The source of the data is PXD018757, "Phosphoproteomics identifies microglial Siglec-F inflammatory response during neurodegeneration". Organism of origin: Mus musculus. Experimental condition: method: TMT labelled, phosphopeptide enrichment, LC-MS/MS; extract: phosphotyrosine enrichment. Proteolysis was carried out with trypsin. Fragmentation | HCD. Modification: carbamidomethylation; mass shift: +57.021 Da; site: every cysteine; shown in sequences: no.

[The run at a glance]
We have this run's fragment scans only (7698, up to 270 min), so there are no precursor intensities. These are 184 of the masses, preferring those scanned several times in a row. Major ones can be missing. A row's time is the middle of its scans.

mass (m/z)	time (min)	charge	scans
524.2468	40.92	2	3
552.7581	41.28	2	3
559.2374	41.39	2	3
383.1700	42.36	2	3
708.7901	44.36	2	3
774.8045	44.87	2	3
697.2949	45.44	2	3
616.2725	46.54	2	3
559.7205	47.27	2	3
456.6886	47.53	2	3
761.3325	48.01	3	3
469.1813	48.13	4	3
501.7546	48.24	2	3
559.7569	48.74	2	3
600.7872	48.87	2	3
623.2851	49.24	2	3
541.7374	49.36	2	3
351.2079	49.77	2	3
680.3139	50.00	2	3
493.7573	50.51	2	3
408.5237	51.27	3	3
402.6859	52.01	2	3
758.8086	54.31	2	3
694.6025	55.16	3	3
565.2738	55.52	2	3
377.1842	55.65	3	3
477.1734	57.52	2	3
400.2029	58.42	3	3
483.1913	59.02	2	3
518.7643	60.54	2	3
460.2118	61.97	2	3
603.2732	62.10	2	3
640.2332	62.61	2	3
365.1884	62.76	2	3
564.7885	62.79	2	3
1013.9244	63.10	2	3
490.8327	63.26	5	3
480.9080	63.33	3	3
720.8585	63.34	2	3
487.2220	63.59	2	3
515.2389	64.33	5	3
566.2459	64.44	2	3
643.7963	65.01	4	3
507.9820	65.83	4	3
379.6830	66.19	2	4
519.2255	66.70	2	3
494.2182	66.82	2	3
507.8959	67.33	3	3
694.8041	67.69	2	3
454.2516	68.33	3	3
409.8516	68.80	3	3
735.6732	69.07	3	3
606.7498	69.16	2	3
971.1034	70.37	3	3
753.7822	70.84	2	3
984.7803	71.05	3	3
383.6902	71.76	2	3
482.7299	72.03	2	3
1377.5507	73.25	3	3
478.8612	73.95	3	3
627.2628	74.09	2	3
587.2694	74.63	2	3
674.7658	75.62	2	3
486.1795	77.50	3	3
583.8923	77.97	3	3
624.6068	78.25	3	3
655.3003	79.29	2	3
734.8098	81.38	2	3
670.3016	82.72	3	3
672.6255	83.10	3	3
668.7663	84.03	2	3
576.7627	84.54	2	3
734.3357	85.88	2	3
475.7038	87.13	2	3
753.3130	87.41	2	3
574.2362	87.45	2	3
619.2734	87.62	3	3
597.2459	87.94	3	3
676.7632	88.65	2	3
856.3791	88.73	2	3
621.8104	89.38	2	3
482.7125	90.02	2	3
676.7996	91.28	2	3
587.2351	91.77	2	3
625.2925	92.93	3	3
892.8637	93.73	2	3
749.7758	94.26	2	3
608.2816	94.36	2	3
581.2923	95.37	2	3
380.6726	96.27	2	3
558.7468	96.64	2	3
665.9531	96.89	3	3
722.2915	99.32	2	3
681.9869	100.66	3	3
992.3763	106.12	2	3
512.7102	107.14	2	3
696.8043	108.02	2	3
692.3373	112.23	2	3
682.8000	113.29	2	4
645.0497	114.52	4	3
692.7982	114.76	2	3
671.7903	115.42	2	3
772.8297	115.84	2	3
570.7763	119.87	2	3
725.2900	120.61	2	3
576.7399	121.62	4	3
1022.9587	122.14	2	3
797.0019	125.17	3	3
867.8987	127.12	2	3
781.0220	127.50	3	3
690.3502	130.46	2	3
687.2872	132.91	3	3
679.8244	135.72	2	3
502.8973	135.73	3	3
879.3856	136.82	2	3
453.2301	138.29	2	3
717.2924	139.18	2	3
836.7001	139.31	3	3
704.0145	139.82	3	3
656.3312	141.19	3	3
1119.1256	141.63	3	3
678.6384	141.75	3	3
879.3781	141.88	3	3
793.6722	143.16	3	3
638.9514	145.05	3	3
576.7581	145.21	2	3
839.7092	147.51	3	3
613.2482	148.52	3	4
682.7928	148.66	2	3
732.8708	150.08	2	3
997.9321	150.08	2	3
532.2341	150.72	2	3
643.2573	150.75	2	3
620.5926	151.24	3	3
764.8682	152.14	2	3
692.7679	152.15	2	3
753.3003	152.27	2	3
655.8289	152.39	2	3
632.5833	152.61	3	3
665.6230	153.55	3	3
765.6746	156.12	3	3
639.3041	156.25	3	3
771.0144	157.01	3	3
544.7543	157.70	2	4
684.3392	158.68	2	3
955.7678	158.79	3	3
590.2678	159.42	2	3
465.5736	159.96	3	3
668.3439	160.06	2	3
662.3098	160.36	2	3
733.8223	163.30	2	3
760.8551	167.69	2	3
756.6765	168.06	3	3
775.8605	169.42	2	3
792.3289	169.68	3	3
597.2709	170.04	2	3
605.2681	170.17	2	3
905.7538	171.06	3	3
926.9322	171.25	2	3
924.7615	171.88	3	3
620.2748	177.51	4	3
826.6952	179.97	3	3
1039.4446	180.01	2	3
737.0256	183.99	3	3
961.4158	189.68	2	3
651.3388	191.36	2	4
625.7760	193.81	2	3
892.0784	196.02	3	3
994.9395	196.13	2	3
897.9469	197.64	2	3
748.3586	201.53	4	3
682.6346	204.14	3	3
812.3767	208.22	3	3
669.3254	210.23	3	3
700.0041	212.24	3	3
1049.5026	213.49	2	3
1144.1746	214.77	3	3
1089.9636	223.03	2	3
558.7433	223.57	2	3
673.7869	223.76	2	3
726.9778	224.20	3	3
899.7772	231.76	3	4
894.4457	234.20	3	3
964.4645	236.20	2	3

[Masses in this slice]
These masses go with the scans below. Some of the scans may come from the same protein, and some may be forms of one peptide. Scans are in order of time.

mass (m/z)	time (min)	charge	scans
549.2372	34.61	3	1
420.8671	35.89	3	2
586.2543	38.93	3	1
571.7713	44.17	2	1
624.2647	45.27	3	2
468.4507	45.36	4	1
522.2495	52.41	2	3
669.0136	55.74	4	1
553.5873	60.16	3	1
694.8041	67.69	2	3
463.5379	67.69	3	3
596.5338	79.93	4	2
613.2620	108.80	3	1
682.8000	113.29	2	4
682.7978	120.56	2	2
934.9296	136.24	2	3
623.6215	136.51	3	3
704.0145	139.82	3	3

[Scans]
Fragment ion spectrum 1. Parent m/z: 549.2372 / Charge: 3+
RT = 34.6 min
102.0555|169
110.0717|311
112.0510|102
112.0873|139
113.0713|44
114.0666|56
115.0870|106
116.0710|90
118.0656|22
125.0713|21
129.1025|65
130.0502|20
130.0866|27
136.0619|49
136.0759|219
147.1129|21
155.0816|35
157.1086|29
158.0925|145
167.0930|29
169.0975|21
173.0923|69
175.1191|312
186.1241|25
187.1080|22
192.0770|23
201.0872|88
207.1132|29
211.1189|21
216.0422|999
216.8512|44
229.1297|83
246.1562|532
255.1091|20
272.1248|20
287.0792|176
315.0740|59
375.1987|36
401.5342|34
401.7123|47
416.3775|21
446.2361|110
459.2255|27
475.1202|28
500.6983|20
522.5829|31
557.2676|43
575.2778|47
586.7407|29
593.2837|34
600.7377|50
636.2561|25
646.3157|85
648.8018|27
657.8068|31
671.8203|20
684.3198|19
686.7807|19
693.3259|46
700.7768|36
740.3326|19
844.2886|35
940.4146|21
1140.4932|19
Annotation: a1 (216.0422), y2 (246.1562), y1 (175.1191), imm(Y) (136.0759), a2 (287.0792), imm(E) (102.0555), y1-NH3 (158.0925), imm(R-NH3) (112.0873), y4 (446.2361), int(AE) (201.0872), y6 (646.3157), y2-NH3 (229.1297), int(AE-CO) (173.0923), b2 (315.0740), b9 2+ (600.7377), y5 (575.2778), y7 2+ (401.7123), y12-NH3 2+ (693.3259), y5-H2O (557.2676), b11 2+ (700.7768), y3 (375.1987), b6 (844.2886), y10-NH3 2+ (593.2837), y10 3+ (401.5342), y11-NH3 2+ (657.8068), y1-H2O (157.1086), y8 2+ (459.2255), b10 2+ (636.2561), b7 2+ (500.6983), int(AEA) (272.1248)
Candidate sequences: {"Y[+79.9663]AEERDRAEAEAR": 0.99}

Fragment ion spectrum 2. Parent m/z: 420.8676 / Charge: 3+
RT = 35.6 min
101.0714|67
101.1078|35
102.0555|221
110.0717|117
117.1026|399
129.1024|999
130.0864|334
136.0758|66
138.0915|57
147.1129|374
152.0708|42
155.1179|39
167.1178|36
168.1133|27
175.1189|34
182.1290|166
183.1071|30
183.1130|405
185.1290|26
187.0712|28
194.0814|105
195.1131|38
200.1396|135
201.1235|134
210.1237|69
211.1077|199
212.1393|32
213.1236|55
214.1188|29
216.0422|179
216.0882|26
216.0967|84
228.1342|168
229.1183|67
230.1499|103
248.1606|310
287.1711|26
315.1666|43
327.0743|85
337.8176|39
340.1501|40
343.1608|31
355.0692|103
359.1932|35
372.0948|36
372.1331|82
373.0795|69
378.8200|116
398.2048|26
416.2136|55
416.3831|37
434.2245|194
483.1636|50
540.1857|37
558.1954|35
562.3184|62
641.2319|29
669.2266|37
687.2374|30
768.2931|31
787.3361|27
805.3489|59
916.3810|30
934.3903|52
Annotation: y1-H2O (129.1024), y1 (147.1129), y1-NH3 (130.0864), y2 (248.1606), imm(E) (102.0555), b2-NH3 (211.1077), y4 (434.2245), imm(Y(ph)) (216.0422), b2 (228.1342), a2 (200.1396), y2-H2O (230.1499), b2-H2O (210.1237), imm(Q) (101.0714), imm(Y) (136.0758), y5 (562.3184), y6 (805.3489), y4-H2O (416.2136), y7 (934.3903), int(KGE) (315.1666), y3-H2O (359.1932), imm(K) (101.1078), int(EY[+79.9663]KG) (558.1954), y7-H2O (916.3810), y6-H2O (787.3361)
Candidate sequences: {"VQVEY[+79.9663]KGETK": 0.99}

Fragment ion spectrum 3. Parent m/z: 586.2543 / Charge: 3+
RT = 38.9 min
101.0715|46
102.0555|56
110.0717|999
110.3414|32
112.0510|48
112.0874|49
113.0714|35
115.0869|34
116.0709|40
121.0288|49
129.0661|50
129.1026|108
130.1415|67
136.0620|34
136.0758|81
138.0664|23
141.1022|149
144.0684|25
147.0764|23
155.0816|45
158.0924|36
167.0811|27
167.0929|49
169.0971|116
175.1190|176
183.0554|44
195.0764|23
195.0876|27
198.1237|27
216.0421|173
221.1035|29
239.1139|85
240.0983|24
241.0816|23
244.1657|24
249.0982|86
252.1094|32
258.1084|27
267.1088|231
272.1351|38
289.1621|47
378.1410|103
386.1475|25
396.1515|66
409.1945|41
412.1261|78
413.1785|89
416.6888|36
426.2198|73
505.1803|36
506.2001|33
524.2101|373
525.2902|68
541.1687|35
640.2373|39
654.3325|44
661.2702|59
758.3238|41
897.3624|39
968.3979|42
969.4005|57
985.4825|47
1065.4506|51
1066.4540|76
Annotation: imm(H) (110.0717), b4 (524.2101), b2 (267.1088), y1 (175.1190), imm(Y(ph)) (216.0421), int(PA-CO) (141.1022), int(PA) (169.0971), b3-H2O (378.1410), b2-H2O (249.0982), a2 (239.1139), imm(Y) (136.0758), int(PAY[+79.9663]) (412.1261), y3 (426.2198), y4 (525.2902), b3 (396.1515), imm(E) (102.0555), y8 (1065.4506), imm(R-NH3) (112.0874), y2 (289.1621), imm(Q) (101.0715), y5 (654.3325), y7 (968.3979), y3-NH3 (409.1945), y6 (897.3624), int(PAY[+79.9663]EV) (640.2373), y2-NH3 (272.1351), y1-NH3 (158.0924), int(PAY[+79.9663]E) (541.1687), b4-H2O (506.2001), int(HN) (252.1094), int(EQ) (258.1084), int(EQ-H2O) (240.0983)
Candidate sequences: {"HEEQPAPAY[+79.9663]EVHNR": 0.99}

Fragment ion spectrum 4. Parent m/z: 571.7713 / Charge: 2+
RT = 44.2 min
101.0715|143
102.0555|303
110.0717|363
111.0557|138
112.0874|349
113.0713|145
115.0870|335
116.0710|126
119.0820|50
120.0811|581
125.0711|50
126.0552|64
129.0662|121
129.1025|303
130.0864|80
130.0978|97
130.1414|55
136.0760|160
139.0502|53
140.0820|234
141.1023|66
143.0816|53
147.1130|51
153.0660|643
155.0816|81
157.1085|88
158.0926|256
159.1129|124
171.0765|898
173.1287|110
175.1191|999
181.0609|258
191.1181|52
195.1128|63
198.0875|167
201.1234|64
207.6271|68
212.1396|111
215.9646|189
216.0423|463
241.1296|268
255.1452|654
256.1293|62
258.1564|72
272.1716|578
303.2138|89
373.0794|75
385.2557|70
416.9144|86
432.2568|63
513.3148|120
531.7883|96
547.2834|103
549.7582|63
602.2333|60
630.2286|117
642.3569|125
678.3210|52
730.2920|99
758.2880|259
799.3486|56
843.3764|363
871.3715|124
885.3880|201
Annotation: y1 (175.1191), y2-NH3 (255.1452), y2 (272.1716), imm(Y(ph)) (216.0423), a6 (843.3764), imm(R-NH3) (112.0874), imm(E) (102.0555), b2-NH3 (241.1296), b5 (758.2880), y1-NH3 (158.0926), y6 (885.3880), imm(Y) (136.0760), imm(Q) (101.0715), y5 (642.3569), b6 (871.3715), y4 (513.3148), b4 (630.2286), a5 (730.2920), y1-H2O (157.1085), b2 (258.1564), y3 (385.2557), a4 (602.2333)
Candidate sequences: {"TRY[+79.9663]EQLPR": 0.99}

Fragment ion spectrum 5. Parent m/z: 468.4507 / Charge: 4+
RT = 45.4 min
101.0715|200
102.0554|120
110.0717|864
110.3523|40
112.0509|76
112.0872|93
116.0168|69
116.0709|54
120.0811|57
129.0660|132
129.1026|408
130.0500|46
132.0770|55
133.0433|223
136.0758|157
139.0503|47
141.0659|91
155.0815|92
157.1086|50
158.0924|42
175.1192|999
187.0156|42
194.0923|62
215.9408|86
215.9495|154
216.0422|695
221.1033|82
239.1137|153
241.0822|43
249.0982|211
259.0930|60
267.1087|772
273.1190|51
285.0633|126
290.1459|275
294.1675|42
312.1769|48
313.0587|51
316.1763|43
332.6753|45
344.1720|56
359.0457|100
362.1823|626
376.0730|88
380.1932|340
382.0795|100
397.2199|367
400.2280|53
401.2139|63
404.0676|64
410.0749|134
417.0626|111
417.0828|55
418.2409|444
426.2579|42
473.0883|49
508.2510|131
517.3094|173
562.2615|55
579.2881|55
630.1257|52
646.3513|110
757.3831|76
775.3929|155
Annotation: y1 (175.1192), imm(H) (110.0717), b2 (267.1087), imm(Y(ph)) (216.0422), b3-H2O (362.1823), y3 (418.2409), b3 (380.1932), y2 (290.1459), imm(C(cam)) (133.0433), b2-H2O (249.0982), imm(Q) (101.0715), y4 (517.3094), imm(Y) (136.0758), y6 (775.3929), a2 (239.1137), b4 (508.2510), imm(E) (102.0554), y5 (646.3513), imm(R-NH3) (112.0872), int(CY[+79.9663]-CO) (376.0730), y6-H2O (757.3831), int(CY[+79.9663]) (404.0676), y3-NH3 (401.2139), int(EE) (259.0930), b5-NH3 (562.2615), b5 (579.2881), y3-H2O (400.2280), y2-NH3 (273.1190), y1-H2O (157.1086), int(EE-H2O) (241.0822), y1-NH3 (158.0924)
Candidate sequences: {"HELQANCY[+79.9663]EEVKDR": 0.99}

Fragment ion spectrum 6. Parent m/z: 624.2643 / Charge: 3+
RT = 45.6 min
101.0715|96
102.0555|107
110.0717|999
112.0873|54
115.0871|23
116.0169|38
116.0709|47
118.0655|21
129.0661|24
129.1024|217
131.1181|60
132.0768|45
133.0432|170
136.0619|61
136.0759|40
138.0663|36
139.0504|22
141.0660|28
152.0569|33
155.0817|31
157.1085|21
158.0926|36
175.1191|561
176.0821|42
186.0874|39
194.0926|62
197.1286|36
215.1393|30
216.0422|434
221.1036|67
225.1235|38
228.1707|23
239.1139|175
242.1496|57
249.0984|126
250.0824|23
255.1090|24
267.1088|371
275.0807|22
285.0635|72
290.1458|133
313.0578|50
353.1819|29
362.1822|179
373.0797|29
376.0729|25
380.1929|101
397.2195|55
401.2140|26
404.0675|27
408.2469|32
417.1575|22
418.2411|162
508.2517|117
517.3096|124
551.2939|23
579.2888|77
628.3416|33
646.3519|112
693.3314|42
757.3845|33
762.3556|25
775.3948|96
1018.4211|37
The same neutral mass as scan 5, at another charge and at about the same time. Recurring here: that scan's b4, b5, y1, y2, y3, y4, y5 and y6.
Annotation: imm(H) (110.0717), y1 (175.1191), imm(Y(ph)) (216.0422), b2 (267.1088), b3-H2O (362.1822), a2 (239.1139), imm(C(cam)) (133.0432), y3 (418.2411), y2 (290.1458), b2-H2O (249.0984), y4 (517.3096), b4 (508.2517), y5 (646.3519), imm(E) (102.0555), b3 (380.1929), y6 (775.3948), imm(Q) (101.0715), b5 (579.2888), int(LQ) (242.1496), imm(R-NH3) (112.0873), b6 (693.3314), imm(Y) (136.0759), int(AN) (186.0874), y7 (1018.4211), y1-NH3 (158.0926), y5-H2O (628.3416), y6-H2O (757.3845), int(Y[+79.9663]E) (373.0797), int(CY[+79.9663]) (404.0675), y3-NH3 (401.2140), int(CY[+79.9663]-CO) (376.0729), int(VK) (228.1707), a5 (551.2939), int(NC) (275.0807), y1-H2O (157.1085)
Candidate sequences: {"HELQANCY[+79.9663]EEVKDR": 0.99}

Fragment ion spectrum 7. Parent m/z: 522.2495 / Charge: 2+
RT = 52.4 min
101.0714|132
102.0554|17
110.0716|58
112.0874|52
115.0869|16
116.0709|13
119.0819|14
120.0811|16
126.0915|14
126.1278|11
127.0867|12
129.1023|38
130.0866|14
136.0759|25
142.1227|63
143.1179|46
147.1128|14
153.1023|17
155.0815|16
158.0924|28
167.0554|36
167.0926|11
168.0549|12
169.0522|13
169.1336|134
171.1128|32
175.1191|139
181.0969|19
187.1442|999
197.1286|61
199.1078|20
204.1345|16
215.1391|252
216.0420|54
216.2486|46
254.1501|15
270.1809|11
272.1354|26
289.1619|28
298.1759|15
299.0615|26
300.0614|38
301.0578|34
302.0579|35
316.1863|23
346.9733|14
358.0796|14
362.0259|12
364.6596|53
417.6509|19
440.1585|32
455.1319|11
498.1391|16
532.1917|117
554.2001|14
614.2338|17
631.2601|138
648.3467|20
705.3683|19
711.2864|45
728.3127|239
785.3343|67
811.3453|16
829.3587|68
Annotation: a2 (187.1442), b2 (215.1391), y5 (728.3127), y1 (175.1191), y4 (631.2601), y3 (532.1917), y6 (829.3587), b2-H2O (197.1286), imm(Y(ph)) (216.0420), y5 2+ (364.6596), imm(R-NH3) (112.0874), y5-NH3 (711.2864), int(TP-CO) (171.1128), int(PVY[+79.9663]) (440.1585), y1-NH3 (158.0924), y2 (289.1619), y2-NH3 (272.1354), imm(Y) (136.0759), b3 (316.1863), int(TP) (199.1078), int(TP-H2O) (181.0969), y4-NH3 (614.2338), y6-H2O (811.3453), b3-H2O (298.1759), int(PVY[+79.9663]N) (554.2001), int(Y[+79.9663]N) (358.0796)
Candidate sequences: {"TITPVY[+79.9663]NR": 0.99}

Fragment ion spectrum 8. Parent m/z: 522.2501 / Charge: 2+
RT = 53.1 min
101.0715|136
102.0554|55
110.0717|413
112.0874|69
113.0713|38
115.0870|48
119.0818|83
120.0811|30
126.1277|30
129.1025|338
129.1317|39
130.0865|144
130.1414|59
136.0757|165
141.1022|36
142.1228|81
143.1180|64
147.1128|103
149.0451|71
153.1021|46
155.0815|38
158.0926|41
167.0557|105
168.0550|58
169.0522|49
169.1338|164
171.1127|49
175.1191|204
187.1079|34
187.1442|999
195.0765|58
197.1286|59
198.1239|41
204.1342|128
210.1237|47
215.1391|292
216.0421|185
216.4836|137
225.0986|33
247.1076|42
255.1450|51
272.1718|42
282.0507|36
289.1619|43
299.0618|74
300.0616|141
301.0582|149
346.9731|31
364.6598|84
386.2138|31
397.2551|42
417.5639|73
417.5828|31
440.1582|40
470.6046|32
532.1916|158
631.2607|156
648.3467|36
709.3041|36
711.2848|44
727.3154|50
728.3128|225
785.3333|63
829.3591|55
Same precursor as scan 7. The peaks in common include that scan's b2, y1, y2, y3, y4, y5, y5 2+ and y6.
Annotation: a2 (187.1442), b2 (215.1391), y5 (728.3128), y1 (175.1191), imm(Y(ph)) (216.0421), imm(Y) (136.0757), y3 (532.1916), y4 (631.2607), y5 2+ (364.6598), imm(R-NH3) (112.0874), b2-H2O (197.1286), y6 (829.3591), y5-NH3 (711.2848), y2 (289.1619), y1-NH3 (158.0926), int(PVY[+79.9663]) (440.1582)
Candidate sequences: {"TITPVY[+79.9663]NR": 0.99}

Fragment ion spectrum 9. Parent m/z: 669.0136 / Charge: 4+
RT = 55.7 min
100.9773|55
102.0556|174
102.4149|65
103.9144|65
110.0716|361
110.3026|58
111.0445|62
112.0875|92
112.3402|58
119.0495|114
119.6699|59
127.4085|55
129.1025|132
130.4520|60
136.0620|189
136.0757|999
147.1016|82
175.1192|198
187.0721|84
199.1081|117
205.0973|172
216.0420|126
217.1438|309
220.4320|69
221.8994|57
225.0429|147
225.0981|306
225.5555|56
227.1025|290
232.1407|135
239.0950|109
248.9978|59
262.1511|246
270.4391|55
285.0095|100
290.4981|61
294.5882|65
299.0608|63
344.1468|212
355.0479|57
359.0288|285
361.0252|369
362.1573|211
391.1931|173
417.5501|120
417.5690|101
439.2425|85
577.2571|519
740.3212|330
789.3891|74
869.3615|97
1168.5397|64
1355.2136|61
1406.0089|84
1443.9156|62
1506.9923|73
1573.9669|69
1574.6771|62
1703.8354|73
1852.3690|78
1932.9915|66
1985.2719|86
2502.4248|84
Annotation: imm(Y) (136.0757), y5 (577.2571), imm(H) (110.0716), y6 (740.3212), b2 (225.0981), int(EP) (227.1025), y2 (262.1511), b3-H2O (344.1468), b3 (362.1573), y1 (175.1192), imm(E) (102.0556), y3 (391.1931), imm(Y(ph)) (216.0420), int(EP-CO) (199.1081), y7 (869.3615), imm(R-NH3) (112.0875), int(GE) (187.0721)
Candidate sequences: {"SHHLAHY[+79.9663]RAS[+79.9663]EEEPEYGEESR": 0.90}

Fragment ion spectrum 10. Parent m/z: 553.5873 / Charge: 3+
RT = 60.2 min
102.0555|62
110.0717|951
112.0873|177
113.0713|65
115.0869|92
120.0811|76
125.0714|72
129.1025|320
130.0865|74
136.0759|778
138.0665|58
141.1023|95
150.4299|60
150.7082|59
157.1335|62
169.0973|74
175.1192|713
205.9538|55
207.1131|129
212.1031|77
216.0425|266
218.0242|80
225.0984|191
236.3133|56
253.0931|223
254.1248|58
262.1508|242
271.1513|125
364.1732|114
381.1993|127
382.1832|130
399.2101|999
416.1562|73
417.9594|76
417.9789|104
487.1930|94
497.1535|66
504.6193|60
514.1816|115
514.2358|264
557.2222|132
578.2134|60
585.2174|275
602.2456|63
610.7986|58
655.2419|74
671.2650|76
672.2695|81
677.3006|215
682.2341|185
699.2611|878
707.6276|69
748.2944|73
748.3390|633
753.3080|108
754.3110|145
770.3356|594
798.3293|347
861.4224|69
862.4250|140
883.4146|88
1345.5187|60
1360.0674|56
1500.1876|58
Annotation: y3 (399.2101), imm(H) (110.0717), b5 (699.2611), imm(Y) (136.0759), y1 (175.1192), y6 (748.3390), a6 (770.3356), b6 (798.3293), b4 (585.2174), imm(Y(ph)) (216.0425), y4 (514.2358), y2 (262.1508), int(DH) (253.0931), y5 (677.3006), int(HS) (225.0984), b5-NH3 (682.2341), imm(R-NH3) (112.0873), a4 (557.2222), y3-NH3 (382.1832), y3-H2O (381.1993), b2 (271.1513), b3 (514.1816), int(AYDH) (487.1930), a5 (671.2650), int(YDH) (416.1562), y7 (861.4224), b3-NH3 (497.1535), b2-NH3 (254.1248)
Candidate sequences: {"NRY[+79.9663]ANVIAYDHSR": 0.99}

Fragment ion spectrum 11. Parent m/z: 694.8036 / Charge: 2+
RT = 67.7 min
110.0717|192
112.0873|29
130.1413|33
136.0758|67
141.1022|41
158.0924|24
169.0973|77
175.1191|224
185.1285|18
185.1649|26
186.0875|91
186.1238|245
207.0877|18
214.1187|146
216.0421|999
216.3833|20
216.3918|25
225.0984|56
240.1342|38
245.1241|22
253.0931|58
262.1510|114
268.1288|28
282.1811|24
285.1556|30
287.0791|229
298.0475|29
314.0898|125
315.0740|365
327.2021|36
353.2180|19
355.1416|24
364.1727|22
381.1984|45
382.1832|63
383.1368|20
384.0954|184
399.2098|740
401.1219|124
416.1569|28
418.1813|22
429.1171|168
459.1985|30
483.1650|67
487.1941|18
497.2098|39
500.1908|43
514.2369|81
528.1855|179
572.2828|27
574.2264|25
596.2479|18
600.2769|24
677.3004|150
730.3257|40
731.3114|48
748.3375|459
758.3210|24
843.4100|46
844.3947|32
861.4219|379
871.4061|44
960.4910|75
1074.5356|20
Compared with scan 10, this peptide measures about 270.15 Da lighter. Recurring here: that scan's y1, y2, y3, y4, y5, y6 and y7. Shifted by that mass: that scan's b4 to 315.0740 (b2 here), b5 to 429.1171 (b3 here), b6 to 528.1855 (b4 here).
Annotation: a1 (216.0421), y3 (399.2098), y6 (748.3375), y7 (861.4219), b2 (315.0740), int(NV-CO) (186.1238), a2 (287.0791), y1 (175.1191), imm(H) (110.0717), b4 (528.1855), b3 (429.1171), y5 (677.3004), int(NV) (214.1187), a3 (401.1219), y2 (262.1510), int(AN) (186.0875), y4 (514.2369), y8 (960.4910), imm(Y) (136.0758), y3-NH3 (382.1832), int(DH) (253.0931), int(HS) (225.0984), y6-NH3 (731.3114), y7-H2O (843.4100), y3-H2O (381.1984), a4 (500.1908), y6-H2O (730.3257), y4-NH3 (497.2098), int(NVI) (327.2021), y7-NH3 (844.3947), int(ANV) (285.1556), imm(R-NH3) (112.0873), int(YDH) (416.1569), y1-NH3 (158.0924), y2-NH3 (245.1241), y9 (1074.5356), int(IA) (185.1285), int(HS-H2O) (207.0877), int(AYDH) (487.1941)
Candidate sequences: {"Y[+79.9663]ANVIAYDHSR": 0.98}

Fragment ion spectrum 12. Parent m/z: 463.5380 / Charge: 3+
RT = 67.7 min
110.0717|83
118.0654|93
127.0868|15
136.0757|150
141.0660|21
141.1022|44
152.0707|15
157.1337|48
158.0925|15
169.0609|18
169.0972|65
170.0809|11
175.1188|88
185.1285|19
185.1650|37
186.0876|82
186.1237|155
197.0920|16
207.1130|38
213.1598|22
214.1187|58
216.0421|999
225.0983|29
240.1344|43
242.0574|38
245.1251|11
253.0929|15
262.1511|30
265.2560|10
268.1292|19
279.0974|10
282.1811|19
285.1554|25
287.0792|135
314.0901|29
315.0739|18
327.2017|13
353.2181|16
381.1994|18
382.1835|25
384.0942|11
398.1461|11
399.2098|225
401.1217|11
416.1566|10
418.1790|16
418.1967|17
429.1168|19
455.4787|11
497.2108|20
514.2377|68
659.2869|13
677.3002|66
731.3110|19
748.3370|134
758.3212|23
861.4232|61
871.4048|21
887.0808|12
The same neutral mass as scan 11, at another charge and at about the same time. The peaks in common include scan 11's b3, y1, y2, y3, y4, y5, y6 and y7.
Annotation: a1 (216.0421), y3 (399.2098), int(NV-CO) (186.1237), imm(Y) (136.0757), a2 (287.0792), y6 (748.3370), y1 (175.1188), imm(H) (110.0717), int(AN) (186.0876), y4 (514.2377), y5 (677.3002), y7 (861.4232), int(NV) (214.1187), int(IA-CO) (157.1337), int(VI-CO) (185.1650), y2 (262.1511), int(HS) (225.0983), y3-NH3 (382.1835), int(ANV) (285.1554), int(VI) (213.1598), y4-NH3 (497.2108), b3 (429.1168), y6-NH3 (731.3110), int(IA) (185.1285), y3-H2O (381.1994), b2 (315.0739), int(DH) (253.0929), y1-NH3 (158.0925), int(NVI) (327.2017), y5-H2O (659.2869), y2-NH3 (245.1251), a3 (401.1217), int(YDH) (416.1566), int(YD) (279.0974)
Candidate sequences: {"Y[+79.9663]ANVIAYDHSR": 0.98}

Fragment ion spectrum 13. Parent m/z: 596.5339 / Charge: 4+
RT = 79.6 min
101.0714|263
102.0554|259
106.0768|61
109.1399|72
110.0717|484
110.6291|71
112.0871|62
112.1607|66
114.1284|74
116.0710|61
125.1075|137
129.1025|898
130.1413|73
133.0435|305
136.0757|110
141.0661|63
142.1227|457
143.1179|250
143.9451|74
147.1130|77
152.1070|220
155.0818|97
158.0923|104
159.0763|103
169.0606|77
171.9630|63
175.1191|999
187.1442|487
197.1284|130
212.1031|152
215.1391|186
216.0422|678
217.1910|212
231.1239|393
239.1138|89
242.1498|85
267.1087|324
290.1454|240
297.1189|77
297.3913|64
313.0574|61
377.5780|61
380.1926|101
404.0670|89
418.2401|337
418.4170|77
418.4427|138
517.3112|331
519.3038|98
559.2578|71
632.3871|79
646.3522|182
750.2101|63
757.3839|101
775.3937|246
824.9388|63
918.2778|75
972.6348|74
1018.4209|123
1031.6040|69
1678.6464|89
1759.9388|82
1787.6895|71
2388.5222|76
Against scan 5, the neutral mass is about 512.33 Da heavier. Shared peaks include that scan's y1, y2, y3, y4, y5 and y6.
Annotation: y1 (175.1191), imm(Y(ph)) (216.0422), a2 (187.1442), imm(H) (110.0717), y3 (418.2401), y4 (517.3112), imm(C(cam)) (133.0435), imm(Q) (101.0714), imm(E) (102.0554), y6 (775.3937), y2 (290.1454), b2 (215.1391), y5 (646.3522), b2-H2O (197.1284), y7 (1018.4209), imm(Y) (136.0757), y1-NH3 (158.0923), int(HEL) (380.1926), y6-H2O (757.3839), b6-H2O (632.3871), imm(R-NH3) (112.0871)
Candidate sequences: {"LTGIKHELQANCY[+79.9663]EEVKDR": 0.90}

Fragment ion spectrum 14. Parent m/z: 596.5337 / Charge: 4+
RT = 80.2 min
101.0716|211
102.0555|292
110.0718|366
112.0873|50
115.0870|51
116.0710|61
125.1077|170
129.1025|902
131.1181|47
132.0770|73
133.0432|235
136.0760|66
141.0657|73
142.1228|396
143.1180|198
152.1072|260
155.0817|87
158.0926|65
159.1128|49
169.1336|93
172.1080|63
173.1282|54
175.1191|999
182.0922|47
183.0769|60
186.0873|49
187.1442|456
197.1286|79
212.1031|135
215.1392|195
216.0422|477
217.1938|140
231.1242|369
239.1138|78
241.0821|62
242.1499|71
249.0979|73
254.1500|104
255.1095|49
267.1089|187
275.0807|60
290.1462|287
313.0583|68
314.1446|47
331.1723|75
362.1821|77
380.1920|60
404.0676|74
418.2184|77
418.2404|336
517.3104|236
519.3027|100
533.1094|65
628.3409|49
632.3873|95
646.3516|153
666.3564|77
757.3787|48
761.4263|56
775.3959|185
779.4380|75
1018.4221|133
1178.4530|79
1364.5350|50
The same precursor as scan 13. Shared peaks include that scan's b2, y1, y2, y3, y4, y5, y6 and y7.
Annotation: y1 (175.1191), imm(Y(ph)) (216.0422), a2 (187.1442), imm(H) (110.0718), y3 (418.2404), imm(E) (102.0555), y2 (290.1462), y4 (517.3104), imm(C(cam)) (133.0432), imm(Q) (101.0716), b2 (215.1392), int(HE) (267.1089), y6 (775.3959), y5 (646.3516), y7 (1018.4221), b3-H2O (254.1500), b6-H2O (632.3873), b2-H2O (197.1286), y8 (1178.4530), int(HE-CO) (239.1138), int(HEL-H2O) (362.1821), b7 (779.4380), int(CY[+79.9663]) (404.0676), int(HE-H2O) (249.0979), int(LQ) (242.1499), imm(Y) (136.0760), int(CY[+79.9663]E) (533.1094), y1-NH3 (158.0926), int(NC) (275.0807), int(HEL) (380.1920), b7-H2O (761.4263), imm(R-NH3) (112.0873), y5-H2O (628.3409), int(AN) (186.0873), y6-H2O (757.3787), int(QAN) (314.1446)
Candidate sequences: {"LTGIKHELQANCY[+79.9663]EEVKDR": 0.99}

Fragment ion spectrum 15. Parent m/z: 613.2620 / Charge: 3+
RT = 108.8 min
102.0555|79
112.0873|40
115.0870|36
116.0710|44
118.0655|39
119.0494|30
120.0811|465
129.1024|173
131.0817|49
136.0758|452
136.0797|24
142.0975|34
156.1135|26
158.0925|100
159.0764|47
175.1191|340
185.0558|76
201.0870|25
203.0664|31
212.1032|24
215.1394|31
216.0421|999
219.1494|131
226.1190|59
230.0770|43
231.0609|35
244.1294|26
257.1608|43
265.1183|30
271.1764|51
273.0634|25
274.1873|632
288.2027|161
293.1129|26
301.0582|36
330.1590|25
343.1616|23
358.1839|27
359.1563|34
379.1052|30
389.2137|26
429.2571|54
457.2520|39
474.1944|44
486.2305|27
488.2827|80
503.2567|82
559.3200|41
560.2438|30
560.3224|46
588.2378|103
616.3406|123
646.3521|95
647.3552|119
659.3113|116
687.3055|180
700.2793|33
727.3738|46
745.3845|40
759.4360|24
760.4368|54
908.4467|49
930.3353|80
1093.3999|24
Annotation: imm(Y(ph)) (216.0421), y2 (274.1873), imm(Y) (136.0758), y1 (175.1191), b6 (687.3055), y5 (616.3406), a6 (659.3113), b5 (588.2378), y1-NH3 (158.0925), y4 (503.2567), b7 (930.3353), imm(E) (102.0555), y7 (908.4467), y6-H2O (727.3738), b4 (474.1944), y2-NH3 (257.1608), imm(R-NH3) (112.0873), y6 (745.3845), int(SRNV) (457.2520), b2 (231.0609), a2 (203.0664), a5 (560.2438), int(SRN) (358.1839), y4-NH3 (486.2305), y3 (389.2137), b8 (1093.3999), int(LND) (343.1616)
Candidate sequences: {"DDSRNVY[+79.9663]YELNDVR": 0.99}

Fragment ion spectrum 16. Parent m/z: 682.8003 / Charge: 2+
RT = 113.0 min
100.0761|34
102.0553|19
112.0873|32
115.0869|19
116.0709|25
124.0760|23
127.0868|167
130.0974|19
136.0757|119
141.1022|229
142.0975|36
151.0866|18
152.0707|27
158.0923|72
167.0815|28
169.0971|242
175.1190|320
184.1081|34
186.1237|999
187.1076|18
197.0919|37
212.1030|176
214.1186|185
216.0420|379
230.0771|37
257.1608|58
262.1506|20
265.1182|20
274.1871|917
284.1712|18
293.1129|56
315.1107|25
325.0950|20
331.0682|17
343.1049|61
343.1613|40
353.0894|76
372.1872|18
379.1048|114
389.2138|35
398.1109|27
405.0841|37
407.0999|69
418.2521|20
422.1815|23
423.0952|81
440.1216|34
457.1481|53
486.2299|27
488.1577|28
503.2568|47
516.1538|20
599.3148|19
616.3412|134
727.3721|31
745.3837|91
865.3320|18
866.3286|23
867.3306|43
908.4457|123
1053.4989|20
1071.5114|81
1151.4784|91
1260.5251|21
Against scan 15, this peptide measures about 473.18 Da lighter. The peaks in common include that scan's y1, y2, y3, y4, y5, y6 and y7. Moved by the same mass: scan 15's b7 to 457.1481 (b3 here).
Annotation: a2 (186.1237), y2 (274.1871), imm(Y(ph)) (216.0420), y1 (175.1190), b2 (214.1186), y5 (616.3412), y7 (908.4457), imm(Y) (136.0757), int(Y[+79.9663]Y-CO) (379.1048), y6 (745.3837), y8 (1151.4784), y1-NH3 (158.0923), int(Y[+79.9663]Y) (407.0999), int(VY[+79.9663]) (343.1049), y2-NH3 (257.1608), int(YE) (293.1129), b3 (457.1481), y4 (503.2568), int(LND) (343.1613), b2-NH3 (197.0919), int(ND) (230.0771), y3 (389.2138), b3-NH3 (440.1216), imm(R-NH3) (112.0873), y6-H2O (727.3721), y4-NH3 (486.2299), int(VY[+79.9663]-CO) (315.1107), int(YE-CO) (265.1182), imm(E) (102.0553), y5-NH3 (599.3148), y3-NH3 (372.1872)
Candidate sequences: {"NVY[+79.9663]YELNDVR": 0.99}

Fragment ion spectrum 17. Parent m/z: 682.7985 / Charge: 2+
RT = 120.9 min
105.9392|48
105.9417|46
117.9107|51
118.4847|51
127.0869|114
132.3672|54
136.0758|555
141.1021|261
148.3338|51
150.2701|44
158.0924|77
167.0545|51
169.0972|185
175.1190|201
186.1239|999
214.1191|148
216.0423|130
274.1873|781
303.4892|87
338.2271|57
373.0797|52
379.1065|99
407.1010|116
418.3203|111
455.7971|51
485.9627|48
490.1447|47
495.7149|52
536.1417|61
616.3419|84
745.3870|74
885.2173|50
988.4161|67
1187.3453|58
Same precursor as scan 16, but 8 min later. A modification may sit on another residue here, which would move the fragments between the two sites. The peaks in common include that scan's b2, y1, y2, y5 and y6.
Annotation: a2 (186.1239), y2 (274.1873), imm(Y) (136.0758), y1 (175.1190), b2 (214.1191), imm(Y(ph)) (216.0423), int(YY[+79.9663]) (407.1010), int(YY[+79.9663]-CO) (379.1065), y5 (616.3419), y1-NH3 (158.0924), y6 (745.3870), y7 (988.4161), int(YY[+79.9663]E) (536.1417), int(Y[+79.9663]E) (373.0797)
Candidate sequences: {"NVYY[+79.9663]ELNDVR": 0.98}

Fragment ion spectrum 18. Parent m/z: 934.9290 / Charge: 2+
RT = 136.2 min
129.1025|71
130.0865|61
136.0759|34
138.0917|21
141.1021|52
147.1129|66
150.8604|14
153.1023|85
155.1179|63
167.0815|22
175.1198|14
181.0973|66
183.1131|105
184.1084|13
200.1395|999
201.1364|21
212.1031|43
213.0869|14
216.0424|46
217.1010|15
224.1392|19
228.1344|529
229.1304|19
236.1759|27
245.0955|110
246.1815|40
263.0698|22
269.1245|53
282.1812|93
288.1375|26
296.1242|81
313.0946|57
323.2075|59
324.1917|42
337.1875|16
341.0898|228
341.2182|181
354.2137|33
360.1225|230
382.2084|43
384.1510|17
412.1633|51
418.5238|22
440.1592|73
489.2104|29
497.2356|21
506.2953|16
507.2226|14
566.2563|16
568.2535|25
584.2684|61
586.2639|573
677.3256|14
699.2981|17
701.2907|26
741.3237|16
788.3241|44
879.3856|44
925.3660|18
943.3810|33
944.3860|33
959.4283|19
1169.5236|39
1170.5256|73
Annotation: a2 (200.1395), y4 (586.2639), b2 (228.1344), int(PM[+15.9949]D) (360.1225), int(PY[+79.9663]) (341.0898), b3 (341.2182), int(PM[+15.9949]) (245.0955), int(PY[+79.9663]V) (440.1592), y1-H2O (129.1025), y1 (147.1129), y1-NH3 (130.0865), int(PNGLSD) (584.2684), b3-H2O (323.2075), int(PY[+79.9663]-CO) (313.0946), int(PNG) (269.1245), imm(Y(ph)) (216.0424), y6 (788.3241), int(PN) (212.1031), int(PNGL) (382.2084), b3-NH3 (324.1917), y2 (246.1815), y10 (1169.5236), imm(Y) (136.0759), y3 (489.2104), y5 (701.2907), y4-H2O (568.2535), int(M[+15.9949]D) (263.0698), int(DPNG) (384.1510), int(PM[+15.9949]-CO) (217.1010), int(DP) (213.0869), int(PN-CO) (184.1084)
Candidate sequences: {"NLIPM[+15.9949]DPNGLSDPY[+79.9663]VK": 0.99}

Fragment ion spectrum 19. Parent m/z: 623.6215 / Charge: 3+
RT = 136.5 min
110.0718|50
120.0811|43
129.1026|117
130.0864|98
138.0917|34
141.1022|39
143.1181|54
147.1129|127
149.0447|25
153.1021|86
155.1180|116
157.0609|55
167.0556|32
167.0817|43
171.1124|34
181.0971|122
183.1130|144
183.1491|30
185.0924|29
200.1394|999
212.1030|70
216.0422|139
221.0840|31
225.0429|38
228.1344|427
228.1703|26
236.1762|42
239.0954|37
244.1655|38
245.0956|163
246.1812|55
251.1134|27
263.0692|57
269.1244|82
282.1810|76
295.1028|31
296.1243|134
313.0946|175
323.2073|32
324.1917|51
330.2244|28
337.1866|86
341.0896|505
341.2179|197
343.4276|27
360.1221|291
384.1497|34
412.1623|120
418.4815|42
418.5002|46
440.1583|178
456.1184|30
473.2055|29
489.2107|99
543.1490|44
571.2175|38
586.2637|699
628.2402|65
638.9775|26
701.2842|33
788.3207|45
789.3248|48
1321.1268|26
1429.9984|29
The same neutral mass as scan 18, in a different charge state and at about the same time. Shared peaks include that scan's b2, b3, y1, y2, y3, y4, y5 and y6.
Annotation: a2 (200.1394), y4 (586.2637), int(PY[+79.9663]) (341.0896), b2 (228.1344), int(PM[+15.9949]D) (360.1221), b3 (341.2179), int(PY[+79.9663]V) (440.1583), int(PY[+79.9663]-CO) (313.0946), int(PM[+15.9949]) (245.0956), imm(Y(ph)) (216.0422), y1 (147.1129), y1-H2O (129.1026), y3 (489.2107), y1-NH3 (130.0864), int(PNG) (269.1244), int(PN) (212.1030), int(PM[+15.9949]DPNG) (628.2402), int(M[+15.9949]D) (263.0692), y2 (246.1812), int(GL-CO) (143.1181), b3-NH3 (324.1917), y6 (788.3207), int(SDPY[+79.9663]) (543.1490), int(PM[+15.9949]DPN) (571.2175), int(DPNG) (384.1497), int(GL) (171.1124), y5 (701.2842), b3-H2O (323.2073), int(DPY[+79.9663]) (456.1184), int(IPM[+15.9949]D) (473.2055), y2-H2O (228.1703)
Candidate sequences: {"NLIPM[+15.9949]DPNGLSDPY[+79.9663]VK": 0.99}

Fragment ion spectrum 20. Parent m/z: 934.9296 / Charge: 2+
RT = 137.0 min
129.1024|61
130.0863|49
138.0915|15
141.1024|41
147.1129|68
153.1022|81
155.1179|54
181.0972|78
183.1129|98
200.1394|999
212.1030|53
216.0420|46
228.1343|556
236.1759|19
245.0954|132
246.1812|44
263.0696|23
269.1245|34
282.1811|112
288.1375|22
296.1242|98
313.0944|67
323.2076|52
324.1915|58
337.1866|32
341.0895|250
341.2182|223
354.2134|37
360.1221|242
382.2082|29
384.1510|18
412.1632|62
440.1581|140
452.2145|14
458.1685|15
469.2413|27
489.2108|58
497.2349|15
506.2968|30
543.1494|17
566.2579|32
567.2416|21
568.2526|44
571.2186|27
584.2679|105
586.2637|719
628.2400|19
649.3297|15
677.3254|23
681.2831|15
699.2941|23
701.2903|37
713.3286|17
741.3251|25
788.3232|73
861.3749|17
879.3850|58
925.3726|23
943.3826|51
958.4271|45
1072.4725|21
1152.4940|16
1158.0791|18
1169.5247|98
The same precursor as scan 18. The peaks in common include that scan's b3, y1, y2, y3, y4, y5, y6 and y10.
Annotation: a2 (200.1394), y4 (586.2637), b2 (228.1343), int(PY[+79.9663]) (341.0895), int(PM[+15.9949]D) (360.1221), b3 (341.2182), int(PY[+79.9663]V) (440.1581), int(PM[+15.9949]) (245.0954), int(PNGLSD) (584.2679), y10 (1169.5247), y6 (788.3232), y1 (147.1129), int(PY[+79.9663]-CO) (313.0944), y1-H2O (129.1024), y3 (489.2108), b3-NH3 (324.1915), int(PN) (212.1030), b3-H2O (323.2076), y1-NH3 (130.0863), imm(Y(ph)) (216.0420), y8 (958.4271), y2 (246.1812), y4-H2O (568.2526), y5 (701.2903), int(PNG) (269.1245), int(PNGL) (382.2082), int(PM[+15.9949]DPN) (571.2186), int(PNGLS) (469.2413), int(M[+15.9949]D) (263.0696), y9 (1072.4725), int(PM[+15.9949]DPNG) (628.2400), int(DPNG) (384.1510), int(SDPY[+79.9663]) (543.1494), y10-NH3 (1152.4940)
Candidate sequences: {"NLIPM[+15.9949]DPNGLSDPY[+79.9663]VK": 0.99}

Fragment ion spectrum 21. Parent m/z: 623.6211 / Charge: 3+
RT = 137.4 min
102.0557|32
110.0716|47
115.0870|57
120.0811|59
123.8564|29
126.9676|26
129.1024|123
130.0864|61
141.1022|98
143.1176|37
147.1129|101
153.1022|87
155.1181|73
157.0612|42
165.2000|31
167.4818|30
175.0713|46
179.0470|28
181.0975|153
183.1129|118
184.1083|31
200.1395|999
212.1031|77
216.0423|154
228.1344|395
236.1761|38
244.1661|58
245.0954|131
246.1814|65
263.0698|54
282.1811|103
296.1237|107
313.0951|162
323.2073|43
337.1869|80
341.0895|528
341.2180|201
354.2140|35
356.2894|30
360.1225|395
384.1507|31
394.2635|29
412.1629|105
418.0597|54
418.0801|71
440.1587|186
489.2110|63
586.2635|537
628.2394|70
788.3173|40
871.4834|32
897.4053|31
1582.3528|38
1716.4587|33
Same precursor as scan 19. Recurring here: that scan's b2, b3, y1, y2, y3, y4 and y6.
Annotation: a2 (200.1395), y4 (586.2635), int(PM[+15.9949]D) (360.1225), b2 (228.1344), b3 (341.2180), int(PY[+79.9663]V) (440.1587), imm(Y(ph)) (216.0423), y1-H2O (129.1024), y1 (147.1129), int(PM[+15.9949]DPNG) (628.2394), y2 (246.1814), y3 (489.2110), y1-NH3 (130.0864), b3-H2O (323.2073), y6 (788.3173), int(DPNG) (384.1507)
Candidate sequences: {"NLIPM[+15.9949]DPNGLSDPY[+79.9663]VK": 0.90}

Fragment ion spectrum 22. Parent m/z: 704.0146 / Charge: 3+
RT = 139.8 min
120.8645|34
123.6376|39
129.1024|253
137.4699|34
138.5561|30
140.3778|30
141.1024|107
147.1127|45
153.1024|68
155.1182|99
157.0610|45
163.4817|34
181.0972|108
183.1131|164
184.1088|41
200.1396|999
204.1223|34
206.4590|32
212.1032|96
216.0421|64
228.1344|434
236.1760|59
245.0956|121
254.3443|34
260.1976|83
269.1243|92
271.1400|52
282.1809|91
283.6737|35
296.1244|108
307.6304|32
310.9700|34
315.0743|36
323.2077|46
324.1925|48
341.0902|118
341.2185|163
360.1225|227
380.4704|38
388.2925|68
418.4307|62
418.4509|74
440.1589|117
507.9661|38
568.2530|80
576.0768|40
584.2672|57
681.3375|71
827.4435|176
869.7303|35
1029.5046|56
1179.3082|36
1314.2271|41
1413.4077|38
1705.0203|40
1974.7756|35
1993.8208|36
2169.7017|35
Compared with scan 20, this peptide measures about 241.18 Da heavier. Shared peaks include scan 20's b2, b3 and y1. Shifted by that mass: that scan's y4 to 827.4435 (y6 here), y6 to 1029.5046 (y8 here).
Annotation: a2 (200.1396), b2 (228.1344), y1-H2O (129.1024), int(PM[+15.9949]D) (360.1225), y6 (827.4435), b3 (341.2185), int(PY[+79.9663]V) (440.1589), int(PNG) (269.1243), y2 (260.1976), int(PY[+79.9663]VK) (568.2530), int(PY[+79.9663]VKL) (681.3375), y3 (388.2925), imm(Y(ph)) (216.0421), int(PNGLSD) (584.2672), y8 (1029.5046), b3-NH3 (324.1925), b3-H2O (323.2077), y1 (147.1127)
Candidate sequences: {"NLIPM[+15.9949]DPNGLSDPY[+79.9663]VKLK": 0.90}

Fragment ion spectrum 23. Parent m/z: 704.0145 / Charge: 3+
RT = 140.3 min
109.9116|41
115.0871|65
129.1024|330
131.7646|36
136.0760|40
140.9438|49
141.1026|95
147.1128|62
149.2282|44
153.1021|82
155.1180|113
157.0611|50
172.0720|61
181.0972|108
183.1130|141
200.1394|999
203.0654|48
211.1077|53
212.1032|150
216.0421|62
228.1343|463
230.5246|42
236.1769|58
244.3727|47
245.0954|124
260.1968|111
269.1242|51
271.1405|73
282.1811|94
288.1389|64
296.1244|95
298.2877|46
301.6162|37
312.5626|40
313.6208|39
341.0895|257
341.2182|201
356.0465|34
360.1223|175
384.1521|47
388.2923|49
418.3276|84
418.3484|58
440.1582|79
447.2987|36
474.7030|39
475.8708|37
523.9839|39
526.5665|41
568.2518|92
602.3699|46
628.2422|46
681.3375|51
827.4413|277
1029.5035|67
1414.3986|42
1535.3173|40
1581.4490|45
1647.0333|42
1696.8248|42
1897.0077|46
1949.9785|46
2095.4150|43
The same precursor as scan 22. The peaks in common include that scan's b2, b3, y1, y2, y3, y6 and y8.
Annotation: a2 (200.1394), b2 (228.1343), y1-H2O (129.1024), y6 (827.4413), b3 (341.2182), int(PM[+15.9949]D) (360.1223), y2 (260.1968), int(PY[+79.9663]VK) (568.2518), int(PY[+79.9663]V) (440.1582), y8 (1029.5035), imm(Y(ph)) (216.0421), y1 (147.1128), b2-NH3 (211.1077), int(PNG) (269.1242), int(PY[+79.9663]VKL) (681.3375), y3 (388.2923), int(DPNG) (384.1521), int(PM[+15.9949]DPNG) (628.2422), imm(Y) (136.0760)
Candidate sequences: {"NLIPM[+15.9949]DPNGLSDPY[+79.9663]VKLK": 0.90}

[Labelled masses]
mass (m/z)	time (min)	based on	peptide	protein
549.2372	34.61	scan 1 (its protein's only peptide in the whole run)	Y[+79.9663]AEERDRAEAEAR	Myh10 (or a close relative) (rests on one peptide)
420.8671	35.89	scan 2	VQVEY[+79.9663]KGETK	Hspa8
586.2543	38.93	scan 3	HEEQPAPAY[+79.9663]EVHNR	Tjp1
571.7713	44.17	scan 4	TRY[+79.9663]EQLPR	Tjp1
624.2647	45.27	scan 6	HELQANCY[+79.9663]EEVKDR	Cfl1
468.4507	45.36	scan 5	HELQANCY[+79.9663]EEVKDR	Cfl1
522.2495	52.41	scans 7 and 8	TITPVY[+79.9663]NR	Tjp1
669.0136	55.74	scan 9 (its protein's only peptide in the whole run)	SHHLAHY[+79.9663]RAS[+79.9663]EEEPEYGEESR	Chgb (rests on one peptide)
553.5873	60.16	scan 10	NRY[+79.9663]ANVIAYDHSR	Ptprs (or a close relative)
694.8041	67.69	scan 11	Y[+79.9663]ANVIAYDHSR	Ptprs (or a close relative)
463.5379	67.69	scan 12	Y[+79.9663]ANVIAYDHSR	Ptprs (or a close relative)
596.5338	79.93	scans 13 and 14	LTGIKHELQANCY[+79.9663]EEVKDR	Cfl1
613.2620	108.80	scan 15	DDSRNVY[+79.9663]YELNDVR	Skt
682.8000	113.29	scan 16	NVY[+79.9663]YELNDVR	Skt
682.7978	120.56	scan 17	NVYY[+79.9663]ELNDVR	Skt
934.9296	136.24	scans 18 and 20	NLIPM[+15.9949]DPNGLSDPY[+79.9663]VK	Prkcg (or a close relative)
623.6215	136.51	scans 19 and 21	NLIPM[+15.9949]DPNGLSDPY[+79.9663]VK	Prkcg (or a close relative)
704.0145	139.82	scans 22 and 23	NLIPM[+15.9949]DPNGLSDPY[+79.9663]VKLK	Prkcg (or a close relative)

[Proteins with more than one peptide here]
- Scans 3, 4, 7 and 8: 3 peptides of Tight junction protein 1 (Tjp1, P39447). These scans cover residues 1143-1150, 1156-1169 and 1516-1523 of its 1745 residues.
- Scans 5, 6, 13 and 14: 2 peptides of Cofilin-1 (Cfl1, P18760). These scans cover residues 128-146 of its 166 residues.
- Scans 10, 11 and 12: 2 peptides of Receptor-type tyrosine-protein phosphatase S (Ptprs, B0V2N1). These scans cover residues 1379-1391 of its 1907 residues. Each could also come from a close relative.
- Scans 15, 16 and 17: 2 peptides of Sickle tail protein (Skt, A2AQ25). These scans cover residues 238-251 of its 1946 residues.
- Scans 18, 19, 20, 21, 22 and 23: 2 peptides of Protein kinase C gamma type (Prkcg, P63318). These scans cover residues 182-199 of its 697 residues. Each could also come from a close relative.